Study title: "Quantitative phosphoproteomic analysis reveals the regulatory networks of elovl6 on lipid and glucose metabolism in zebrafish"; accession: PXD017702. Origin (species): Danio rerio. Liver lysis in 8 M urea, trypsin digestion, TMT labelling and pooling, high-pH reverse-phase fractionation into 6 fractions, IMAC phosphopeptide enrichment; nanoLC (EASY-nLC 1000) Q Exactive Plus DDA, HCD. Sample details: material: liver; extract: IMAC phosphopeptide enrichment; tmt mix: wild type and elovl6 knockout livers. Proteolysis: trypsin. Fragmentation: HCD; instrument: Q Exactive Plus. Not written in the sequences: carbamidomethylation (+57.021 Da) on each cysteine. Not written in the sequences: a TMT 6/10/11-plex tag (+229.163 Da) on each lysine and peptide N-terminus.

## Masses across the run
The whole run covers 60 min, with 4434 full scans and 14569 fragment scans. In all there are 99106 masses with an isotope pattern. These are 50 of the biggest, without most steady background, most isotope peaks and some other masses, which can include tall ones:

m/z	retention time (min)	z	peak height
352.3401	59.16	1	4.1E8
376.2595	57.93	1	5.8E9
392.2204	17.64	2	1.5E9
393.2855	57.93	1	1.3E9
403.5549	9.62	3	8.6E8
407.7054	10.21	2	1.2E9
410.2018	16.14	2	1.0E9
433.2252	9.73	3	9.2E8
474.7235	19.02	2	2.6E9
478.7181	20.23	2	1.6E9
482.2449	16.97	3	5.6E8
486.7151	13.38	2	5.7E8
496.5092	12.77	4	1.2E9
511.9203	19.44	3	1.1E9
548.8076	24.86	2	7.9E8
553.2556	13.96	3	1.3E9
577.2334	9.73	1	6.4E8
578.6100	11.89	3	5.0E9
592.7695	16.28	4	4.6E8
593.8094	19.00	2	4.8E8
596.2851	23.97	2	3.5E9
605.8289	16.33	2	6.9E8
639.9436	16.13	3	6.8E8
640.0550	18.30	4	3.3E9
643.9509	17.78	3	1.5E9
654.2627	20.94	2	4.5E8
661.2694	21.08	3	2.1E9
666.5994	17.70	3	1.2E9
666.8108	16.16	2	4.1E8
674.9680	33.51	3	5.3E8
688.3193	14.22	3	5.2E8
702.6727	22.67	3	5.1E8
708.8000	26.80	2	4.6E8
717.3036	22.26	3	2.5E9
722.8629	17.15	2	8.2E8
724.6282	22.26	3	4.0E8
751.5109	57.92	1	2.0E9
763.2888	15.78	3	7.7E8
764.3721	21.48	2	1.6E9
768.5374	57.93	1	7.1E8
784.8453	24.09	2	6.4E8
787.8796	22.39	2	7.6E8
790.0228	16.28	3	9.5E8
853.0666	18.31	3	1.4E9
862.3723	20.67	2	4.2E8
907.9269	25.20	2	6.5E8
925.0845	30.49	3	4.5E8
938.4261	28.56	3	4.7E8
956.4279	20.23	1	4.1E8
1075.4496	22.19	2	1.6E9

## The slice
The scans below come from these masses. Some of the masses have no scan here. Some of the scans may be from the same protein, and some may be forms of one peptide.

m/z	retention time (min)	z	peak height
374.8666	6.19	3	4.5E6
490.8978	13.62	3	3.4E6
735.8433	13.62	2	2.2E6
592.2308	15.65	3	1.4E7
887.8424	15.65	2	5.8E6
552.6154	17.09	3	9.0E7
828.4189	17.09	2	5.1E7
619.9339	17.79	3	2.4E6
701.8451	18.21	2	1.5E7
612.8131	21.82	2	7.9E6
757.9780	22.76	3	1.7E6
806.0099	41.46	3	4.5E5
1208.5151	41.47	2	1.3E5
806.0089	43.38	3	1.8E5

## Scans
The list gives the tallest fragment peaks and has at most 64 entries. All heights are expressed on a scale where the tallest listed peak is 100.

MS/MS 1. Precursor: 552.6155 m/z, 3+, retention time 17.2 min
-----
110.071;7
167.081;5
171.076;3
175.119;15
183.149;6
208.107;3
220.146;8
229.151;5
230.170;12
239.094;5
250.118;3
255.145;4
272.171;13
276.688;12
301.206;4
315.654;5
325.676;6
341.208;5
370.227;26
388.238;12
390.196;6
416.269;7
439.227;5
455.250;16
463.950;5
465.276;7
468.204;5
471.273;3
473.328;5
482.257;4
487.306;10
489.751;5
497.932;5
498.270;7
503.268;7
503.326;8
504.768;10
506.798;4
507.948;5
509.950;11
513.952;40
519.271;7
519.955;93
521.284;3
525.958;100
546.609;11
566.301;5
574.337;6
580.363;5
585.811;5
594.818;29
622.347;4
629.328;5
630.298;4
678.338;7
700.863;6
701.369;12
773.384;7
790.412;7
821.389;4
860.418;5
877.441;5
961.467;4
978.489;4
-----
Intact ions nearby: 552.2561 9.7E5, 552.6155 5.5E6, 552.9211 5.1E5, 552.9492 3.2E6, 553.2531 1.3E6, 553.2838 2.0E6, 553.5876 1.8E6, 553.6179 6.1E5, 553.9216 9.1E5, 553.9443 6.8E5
Ions assigned:
| m/z | ion |
|---|---|
| 175.119 | y1 +R |
| 272.171 | y2 +P |
| 790.412 | y7 |
| 877.441 | y8 +S |
| 439.227 | y8(2+) |
| 978.489 | y9 +T |
| 489.751 | y9(2+) |
| 594.818 | y11(2+) +PI |
| 301.206 | b1 +A |
| 468.204 | b2 +S[+79.9663] |
| 678.338 | b4 +PI |
| 255.145 | y2-NH3 |
| 773.384 | y7-NH3 |
| 860.418 | y8-NH3 |
| 961.467 | y9-NH3 |
| 585.811 | y11-H2O(2+) |
| 629.328 | y12-H3PO4(2+) |
| 370.227 | b2-H3PO4 |
| 580.363 | b4-H3PO4 |
| 519.955 | precursor-H3PO4(3+) |
| 546.609 | precursor-H2O(3+) |
| 230.170 | cleaved tag |
Best hit: AS[+79.9663]PITSSSTSRPR
Est. probability: 99%
Other contenders: none close
Protein: Tight junction protein 3 (tjp3, A0A8M2BHQ8)

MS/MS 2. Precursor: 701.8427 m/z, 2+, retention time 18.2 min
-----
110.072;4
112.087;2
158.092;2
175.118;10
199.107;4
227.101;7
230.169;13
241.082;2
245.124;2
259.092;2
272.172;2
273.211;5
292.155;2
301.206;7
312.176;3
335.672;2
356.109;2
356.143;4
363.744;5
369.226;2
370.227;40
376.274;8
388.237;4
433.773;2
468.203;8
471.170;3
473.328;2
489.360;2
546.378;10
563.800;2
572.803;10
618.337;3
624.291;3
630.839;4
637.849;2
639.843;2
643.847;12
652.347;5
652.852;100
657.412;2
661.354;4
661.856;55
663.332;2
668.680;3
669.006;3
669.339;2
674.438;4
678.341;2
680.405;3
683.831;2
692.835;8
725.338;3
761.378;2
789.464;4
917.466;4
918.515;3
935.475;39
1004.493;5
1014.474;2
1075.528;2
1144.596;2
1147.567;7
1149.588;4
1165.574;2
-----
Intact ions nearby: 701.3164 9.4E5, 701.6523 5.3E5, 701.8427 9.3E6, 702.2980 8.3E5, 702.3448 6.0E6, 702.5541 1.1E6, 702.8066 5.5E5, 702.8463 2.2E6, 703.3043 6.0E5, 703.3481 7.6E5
Against scan 1, this peptide measures about 253.15 Da lighter. Recurring here: that scan's b1, b2, b4 and y1. Moved by the same mass: scan 1's y8 to 624.291 (y6 here), y9 to 725.338 (y7 here).
Ions assigned:
| m/z | ion |
|---|---|
| 175.118 | y1 +R |
| 624.291 | y6 |
| 725.338 | y7 +T |
| 935.475 | y9 +PI |
| 301.206 | b1 +A |
| 468.203 | b2 +S[+79.9663] |
| 678.341 | b4 +PI |
| 158.092 | y1-NH3 |
| 245.124 | y2-NH3 |
| 917.466 | y9-H2O |
| 1004.493 | y10-H3PO4 |
| 370.227 | b2-H3PO4 |
| 761.378 | b5-H2O |
| 273.211 | a1 |
| 652.852 | precursor-H3PO4(2+) |
| 692.835 | precursor-H2O(2+) |
| 112.087 | R-NH3 immonium |
| 230.169 | cleaved tag |
Best hit: AS[+79.9663]PITSSSTSR
Est. probability: 99%
Other contenders: none close
Protein: Tight junction protein 3 (tjp3, A0A8M2BHQ8)

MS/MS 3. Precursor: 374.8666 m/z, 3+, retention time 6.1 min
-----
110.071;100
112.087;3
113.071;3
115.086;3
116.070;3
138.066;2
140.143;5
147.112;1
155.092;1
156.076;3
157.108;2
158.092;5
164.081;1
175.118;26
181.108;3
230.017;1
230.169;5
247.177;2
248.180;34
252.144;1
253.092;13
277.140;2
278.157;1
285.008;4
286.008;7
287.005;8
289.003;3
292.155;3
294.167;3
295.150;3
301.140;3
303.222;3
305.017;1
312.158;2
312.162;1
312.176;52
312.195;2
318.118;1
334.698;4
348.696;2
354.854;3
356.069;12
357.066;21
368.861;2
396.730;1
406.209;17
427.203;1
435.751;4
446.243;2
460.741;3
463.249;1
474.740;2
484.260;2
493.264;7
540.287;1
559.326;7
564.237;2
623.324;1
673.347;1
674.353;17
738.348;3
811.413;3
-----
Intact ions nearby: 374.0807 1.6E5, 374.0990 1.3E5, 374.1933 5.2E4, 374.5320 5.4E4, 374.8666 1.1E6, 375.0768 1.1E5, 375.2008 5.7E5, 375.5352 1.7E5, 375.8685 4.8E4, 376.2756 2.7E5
Ions assigned:
| m/z | ion |
|---|---|
| 175.118 | y1 +R |
| 312.176 | y2 +H |
| 427.203 | y3 +D |
| 540.287 | y4 +L |
| 292.155 | b3(2+) +HDT |
| 348.696 | b4(2+) +L |
| 811.413 | b5 +D |
| 406.209 | b5(2+) |
| 474.740 | b6(2+) +H |
| 157.108 | y1-H2O |
| 158.092 | y1-NH3 |
| 294.167 | y2-H2O |
| 295.150 | y2-NH3 |
| 623.324 | y5-H2O |
| 312.162 | y5-H2O(2+) |
| 738.348 | y6-H2O |
| 368.861 | precursor-H2O(3+) |
| 253.092 | int. DH |
| 110.071 | H immonium |
| 112.087 | R-NH3 immonium |
| 230.169 | cleaved tag |
Best hit: HDTLDHR
Est. probability: 50%
Other contenders: something unlisted, 50%
Protein: Tight junction protein 3 (tjp3, A0A8M2BHQ8), if the peptide is right

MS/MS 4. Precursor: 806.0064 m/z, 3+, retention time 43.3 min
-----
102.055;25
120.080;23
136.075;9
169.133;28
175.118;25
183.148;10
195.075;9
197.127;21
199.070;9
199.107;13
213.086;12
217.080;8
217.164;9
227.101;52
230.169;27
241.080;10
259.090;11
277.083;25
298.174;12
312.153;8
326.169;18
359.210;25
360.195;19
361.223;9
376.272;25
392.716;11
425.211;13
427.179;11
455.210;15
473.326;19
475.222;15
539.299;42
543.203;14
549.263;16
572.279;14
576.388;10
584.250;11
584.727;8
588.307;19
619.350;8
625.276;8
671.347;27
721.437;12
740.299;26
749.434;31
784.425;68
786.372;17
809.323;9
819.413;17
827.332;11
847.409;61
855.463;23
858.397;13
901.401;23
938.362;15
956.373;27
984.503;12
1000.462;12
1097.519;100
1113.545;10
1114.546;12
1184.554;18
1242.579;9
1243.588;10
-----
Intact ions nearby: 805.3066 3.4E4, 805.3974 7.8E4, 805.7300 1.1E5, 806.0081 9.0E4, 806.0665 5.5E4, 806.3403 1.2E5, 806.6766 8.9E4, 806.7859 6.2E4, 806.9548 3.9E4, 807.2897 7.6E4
Ions assigned:
| m/z | ion |
|---|---|
| 175.118 | y1 +R |
| 425.211 | y3 +YS |
| 572.279 | y4 +F |
| 671.347 | y5 +V |
| 786.372 | y6 +D |
| 901.401 | y7 +D |
| 1000.462 | y8 +V |
| 1097.519 | y9 +P |
| 549.263 | y9(2+) |
| 1184.554 | y10 +S |
| 625.276 | b3 +S[+79.9663]ID |
| 740.299 | b4 +D |
| 827.332 | b5 +S |
| 956.373 | b6 +E |
| 809.323 | b5-H2O |
| 858.397 | b6-H3PO4 |
| 938.362 | b6-H2O |
| 312.153 | int. PVD |
| 427.179 | int. PVDD |
| 102.055 | E immonium |
| 120.080 | F immonium |
| 136.075 | Y immonium |
| 230.169 | cleaved tag |
Best hit: S[+79.9663]IDDSEM[+15.9949]ESPVDDVFYSR
Est. probability: 99%
Other contenders: none close
Protein: Nuclear factor 1 (nfixa, A0A8M9PNC9)

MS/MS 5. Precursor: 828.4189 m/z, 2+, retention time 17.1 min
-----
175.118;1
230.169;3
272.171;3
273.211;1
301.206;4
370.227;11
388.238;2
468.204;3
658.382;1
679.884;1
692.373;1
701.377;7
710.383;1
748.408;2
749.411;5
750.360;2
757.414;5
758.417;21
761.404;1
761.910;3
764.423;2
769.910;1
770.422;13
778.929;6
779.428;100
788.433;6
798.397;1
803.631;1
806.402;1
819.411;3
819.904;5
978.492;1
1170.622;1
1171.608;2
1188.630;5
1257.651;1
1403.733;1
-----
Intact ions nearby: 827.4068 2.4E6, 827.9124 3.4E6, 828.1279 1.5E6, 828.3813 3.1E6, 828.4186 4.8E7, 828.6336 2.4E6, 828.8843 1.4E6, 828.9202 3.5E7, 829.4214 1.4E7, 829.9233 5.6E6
The same neutral mass as scan 1, at another charge and at about the same time. Shared peaks include that scan's b1, b2, y1, y2 and y9.
Ions assigned:
| m/z | ion |
|---|---|
| 175.118 | y1 +R |
| 272.171 | y2 +P |
| 978.492 | y9 |
| 1188.630 | y11 +PI |
| 301.206 | b1 +A |
| 468.204 | b2 +S[+79.9663] |
| 1170.622 | y11-H2O |
| 1171.608 | y11-NH3 |
| 1257.651 | y12-H3PO4 |
| 370.227 | b2-H3PO4 |
| 692.373 | b12-H3PO4(2+) |
| 273.211 | a1 |
| 779.428 | precursor-H3PO4(2+) |
| 819.411 | precursor-H2O(2+) |
| 819.904 | precursor-NH3(2+) |
| 230.169 | cleaved tag |
Best hit: AS[+79.9663]PITSSSTSRPR
Est. probability: 90%
Other contenders: none close
Protein: Tight junction protein 3 (tjp3, A0A8M2BHQ8)

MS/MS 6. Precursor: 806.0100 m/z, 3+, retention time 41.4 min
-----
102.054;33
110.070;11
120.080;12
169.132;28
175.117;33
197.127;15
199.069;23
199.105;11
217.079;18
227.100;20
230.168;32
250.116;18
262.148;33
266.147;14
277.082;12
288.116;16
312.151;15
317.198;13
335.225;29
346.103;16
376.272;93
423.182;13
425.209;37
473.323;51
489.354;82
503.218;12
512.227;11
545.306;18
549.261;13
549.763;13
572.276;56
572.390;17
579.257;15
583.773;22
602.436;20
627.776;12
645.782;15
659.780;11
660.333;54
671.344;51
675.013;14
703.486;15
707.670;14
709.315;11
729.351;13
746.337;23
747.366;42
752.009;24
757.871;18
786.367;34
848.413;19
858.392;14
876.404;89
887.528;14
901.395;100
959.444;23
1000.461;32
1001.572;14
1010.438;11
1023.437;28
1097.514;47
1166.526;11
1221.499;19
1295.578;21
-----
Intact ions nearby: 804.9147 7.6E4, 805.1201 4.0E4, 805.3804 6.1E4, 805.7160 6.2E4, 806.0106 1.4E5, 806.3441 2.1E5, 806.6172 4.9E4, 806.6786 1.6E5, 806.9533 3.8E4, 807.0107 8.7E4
Same precursor as scan 4, but 2 min earlier. A modification may sit on another residue here, which would move the fragments between the two sites. The peaks in common include that scan's y3, y4, y5, y6, y7, y8, y9 and y9(2+).
Ions assigned:
| m/z | ion |
|---|---|
| 175.117 | y1 +R |
| 262.148 | y2 +S |
| 425.209 | y3 +Y |
| 572.276 | y4 +F |
| 671.344 | y5 +V |
| 786.367 | y6 +D |
| 901.395 | y7 +D |
| 1000.461 | y8 +V |
| 1097.514 | y9 +P |
| 549.261 | y9(2+) |
| 317.198 | b1 +S |
| 545.306 | b3 +ID |
| 660.333 | b4 +D |
| 747.366 | b5 +S |
| 876.404 | b6 +E |
| 1023.437 | b7 +M[+15.9949] |
| 1166.526 | y10-H3PO4 |
| 583.773 | y10-H3PO4(2+) |
| 1295.578 | y11-H3PO4 |
| 729.351 | b5-H2O |
| 858.392 | b6-H2O |
| 959.444 | b7-CH4SO |
| 1221.499 | b9-H3PO4 |
| 848.413 | a6 |
| 169.132 | int. PV-CO |
| 197.127 | int. PV |
| 199.069 | int. SE-H2O |
| 217.079 | int. SE |
| 277.082 | int. EM[+15.9949] |
| 312.151 | int. PVD |
| 102.054 | E immonium |
| 120.080 | F immonium |
| 230.168 | cleaved tag |
| 549.763 | y9(2+)+i |
Best hit: SIDDSEM[+15.9949]ES[+79.9663]PVDDVFYSR
Est. probability: 99%
Other contenders: none close
Protein: Nuclear factor 1 (nfixa, A0A8M9PNC9)

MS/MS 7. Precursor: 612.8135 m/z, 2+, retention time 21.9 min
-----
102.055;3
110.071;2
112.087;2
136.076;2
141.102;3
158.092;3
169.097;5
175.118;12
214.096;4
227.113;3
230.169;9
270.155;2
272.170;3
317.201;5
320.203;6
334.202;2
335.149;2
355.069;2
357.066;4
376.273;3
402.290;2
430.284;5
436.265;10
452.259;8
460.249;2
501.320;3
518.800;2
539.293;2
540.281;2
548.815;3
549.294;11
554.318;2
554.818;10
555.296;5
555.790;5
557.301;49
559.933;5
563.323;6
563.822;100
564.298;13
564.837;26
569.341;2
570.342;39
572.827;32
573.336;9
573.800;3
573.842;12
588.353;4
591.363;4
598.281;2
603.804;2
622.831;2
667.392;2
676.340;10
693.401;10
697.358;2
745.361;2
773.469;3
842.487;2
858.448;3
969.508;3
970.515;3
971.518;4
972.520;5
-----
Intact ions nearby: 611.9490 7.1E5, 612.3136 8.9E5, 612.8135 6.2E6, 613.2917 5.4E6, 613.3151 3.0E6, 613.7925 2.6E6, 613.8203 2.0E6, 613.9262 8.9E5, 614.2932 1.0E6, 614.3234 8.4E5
Ions assigned:
| m/z | ion |
|---|---|
| 175.118 | y1 +R |
| 460.249 | y4 +PST |
| 557.301 | y5 +P |
| 317.201 | b1 +S |
| 430.284 | b2 +L |
| 501.320 | b3 +A |
| 158.092 | y1-NH3 |
| 539.293 | y5-H2O |
| 697.358 | y7-H3PO4 |
| 570.342 | b4-H3PO4 |
| 667.392 | b5-H3PO4 |
| 402.290 | a2 |
| 563.822 | precursor-H3PO4(2+) |
| 603.804 | precursor-H2O(2+) |
| 112.087 | R-NH3 immonium |
| 230.169 | cleaved tag |
Best hit: SLAS[+79.9663]PPSTR
Est. probability: 99%
Other contenders: none close
Protein: Nuclear factor 1 (nfixa, A0A8M9PNC9)

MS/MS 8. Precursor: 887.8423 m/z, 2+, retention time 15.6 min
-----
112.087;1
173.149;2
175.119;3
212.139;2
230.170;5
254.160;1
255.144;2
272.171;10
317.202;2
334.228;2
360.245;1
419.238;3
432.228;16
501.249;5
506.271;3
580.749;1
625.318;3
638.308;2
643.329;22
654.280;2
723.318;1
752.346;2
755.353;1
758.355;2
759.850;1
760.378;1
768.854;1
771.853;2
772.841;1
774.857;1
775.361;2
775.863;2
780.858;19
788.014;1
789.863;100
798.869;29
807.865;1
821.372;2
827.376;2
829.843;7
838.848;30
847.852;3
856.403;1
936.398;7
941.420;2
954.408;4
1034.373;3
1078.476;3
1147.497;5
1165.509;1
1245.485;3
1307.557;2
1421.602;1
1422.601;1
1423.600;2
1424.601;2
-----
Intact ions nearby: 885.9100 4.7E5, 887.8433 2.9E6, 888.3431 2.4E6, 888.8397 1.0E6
Ions assigned:
| m/z | ion |
|---|---|
| 175.119 | y1 +R |
| 272.171 | y2 +P |
| 419.238 | y3 +F |
| 506.271 | y4 +S |
| 643.329 | y5 +H |
| 758.355 | y6 +D |
| 317.202 | b1 +S |
| 432.228 | b2 +D |
| 254.160 | y2-H2O |
| 255.144 | y2-NH3 |
| 625.318 | y5-H2O |
| 827.376 | y7-H3PO4 |
| 941.420 | y8-H3PO4 |
| 1078.476 | y9-H3PO4 |
| 1245.485 | y10-H3PO4 |
| 501.249 | b3-H3PO4 |
| 638.308 | b4-H3PO4 |
| 752.346 | b5-H3PO4 |
| 1034.373 | b7-H3PO4 |
| 838.848 | precursor-H3PO4(2+) |
| 112.087 | R-NH3 immonium |
| 230.170 | cleaved tag |
Best hit: SDS[+79.9663]HNS[+79.9663]DHSFPR
Est. probability: 98%
Other contenders: none close
Protein: Tight junction protein 3 (tjp3, A0A8M2BHQ8)

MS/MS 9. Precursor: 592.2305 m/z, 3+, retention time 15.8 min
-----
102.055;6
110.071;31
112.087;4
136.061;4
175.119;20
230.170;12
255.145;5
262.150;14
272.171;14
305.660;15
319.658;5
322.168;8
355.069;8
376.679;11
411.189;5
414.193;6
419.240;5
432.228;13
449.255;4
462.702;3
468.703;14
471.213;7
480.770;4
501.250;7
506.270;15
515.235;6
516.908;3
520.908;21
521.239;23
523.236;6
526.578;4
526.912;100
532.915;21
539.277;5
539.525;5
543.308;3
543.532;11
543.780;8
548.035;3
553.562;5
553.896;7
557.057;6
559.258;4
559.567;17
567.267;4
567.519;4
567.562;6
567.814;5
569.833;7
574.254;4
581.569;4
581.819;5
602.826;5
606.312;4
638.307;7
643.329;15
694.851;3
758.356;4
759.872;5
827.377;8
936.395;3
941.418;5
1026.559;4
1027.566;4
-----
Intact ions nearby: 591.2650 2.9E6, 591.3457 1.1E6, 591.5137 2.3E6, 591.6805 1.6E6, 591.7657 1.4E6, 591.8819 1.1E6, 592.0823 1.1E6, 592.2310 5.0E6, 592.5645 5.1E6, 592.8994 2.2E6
Same neutral mass as scan 8, at another charge and at about the same time. Recurring here: that scan's b2, y1, y2, y3, y4, y5 and y6.
Ions assigned:
| m/z | ion |
|---|---|
| 175.119 | y1 +R |
| 272.171 | y2 +P |
| 419.240 | y3 +F |
| 506.270 | y4 +S |
| 643.329 | y5 +H |
| 322.168 | y5(2+) |
| 758.356 | y6 +D |
| 432.228 | b2 +SD |
| 255.145 | y2-NH3 |
| 827.377 | y7-H3PO4 |
| 414.193 | y7-H3PO4(2+) |
| 941.418 | y8-H3PO4 |
| 471.213 | y8-H3PO4(2+) |
| 501.250 | b3-H3PO4 |
| 638.307 | b4-H3PO4 |
| 319.658 | b4-H3PO4(2+) |
| 376.679 | b5-H3PO4(2+) |
| 559.567 | precursor-H3PO4(3+) |
| 110.071 | H immonium |
| 112.087 | R-NH3 immonium |
| 230.170 | cleaved tag |
Best hit: SDS[+79.9663]HNS[+79.9663]DHSFPR
Est. probability: 95%
Other contenders: none close
Protein: Tight junction protein 3 (tjp3, A0A8M2BHQ8)

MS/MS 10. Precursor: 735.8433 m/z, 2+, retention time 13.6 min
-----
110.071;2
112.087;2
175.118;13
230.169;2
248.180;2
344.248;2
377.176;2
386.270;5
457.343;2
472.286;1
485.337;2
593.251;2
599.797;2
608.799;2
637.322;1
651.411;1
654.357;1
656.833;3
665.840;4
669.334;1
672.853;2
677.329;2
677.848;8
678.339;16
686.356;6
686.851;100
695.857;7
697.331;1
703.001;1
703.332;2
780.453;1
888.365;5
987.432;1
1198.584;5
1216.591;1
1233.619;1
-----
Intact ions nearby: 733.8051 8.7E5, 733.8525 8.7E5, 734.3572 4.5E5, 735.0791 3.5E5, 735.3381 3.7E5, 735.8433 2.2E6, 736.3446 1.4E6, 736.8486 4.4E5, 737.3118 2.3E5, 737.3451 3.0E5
Ions assigned:
| m/z | ion |
|---|---|
| 175.118 | y1 +R |
| 377.176 | y3 +SD |
| 593.251 | y5 +SE |
| 386.270 | b1 +R |
| 485.337 | b2 +V |
| 888.365 | y8-H3PO4 |
| 987.432 | y9-H3PO4 |
| 651.411 | b4-H3PO4 |
| 780.453 | b5-H3PO4 |
| 1198.584 | b9-H3PO4 |
| 599.797 | b9-H3PO4(2+) |
| 457.343 | a2 |
| 686.851 | precursor-H3PO4(2+) |
| 112.087 | R-NH3 immonium |
| 230.169 | cleaved tag |
Best hit: RVPS[+79.9663]ESESDR
Est. probability: 98%
Other contenders: none close
Protein: Tight junction protein 3 (tjp3, A0A8M2BHQ8)

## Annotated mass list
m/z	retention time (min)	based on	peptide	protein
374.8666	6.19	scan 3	HDTLDHR (uncertain)	tjp3, if the peptide is right
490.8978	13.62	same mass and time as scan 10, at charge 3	RVPS[+79.9663]ESESDR	tjp3
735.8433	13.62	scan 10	RVPS[+79.9663]ESESDR	tjp3
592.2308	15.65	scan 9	SDS[+79.9663]HNS[+79.9663]DHSFPR	tjp3
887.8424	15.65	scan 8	SDS[+79.9663]HNS[+79.9663]DHSFPR	tjp3
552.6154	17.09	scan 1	AS[+79.9663]PITSSSTSRPR	tjp3
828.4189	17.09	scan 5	AS[+79.9663]PITSSSTSRPR	tjp3
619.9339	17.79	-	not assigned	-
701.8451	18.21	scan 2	AS[+79.9663]PITSSSTSR	tjp3
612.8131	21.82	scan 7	SLAS[+79.9663]PPSTR	nfixa
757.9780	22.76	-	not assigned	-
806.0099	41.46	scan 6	SIDDSEM[+15.9949]ES[+79.9663]PVDDVFYSR	nfixa
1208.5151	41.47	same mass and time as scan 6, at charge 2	SIDDSEM[+15.9949]ES[+79.9663]PVDDVFYSR	nfixa
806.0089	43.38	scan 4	S[+79.9663]IDDSEM[+15.9949]ESPVDDVFYSR	nfixa

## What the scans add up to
- Scans 1, 2, 5, 8, 9 and 10: 4 peptides of Tight junction protein 3 (tjp3, A0A8M2BHQ8). These scans cover residues 334-343, 372-384 and 574-585 of its 1255 residues. Scan 3 may belong here too.
- Scans 4, 6 and 7: 2 peptides of Nuclear factor 1 (nfixa, A0A8M9PNC9). These scans cover residues 285-293 and 311-328 of its 518 residues.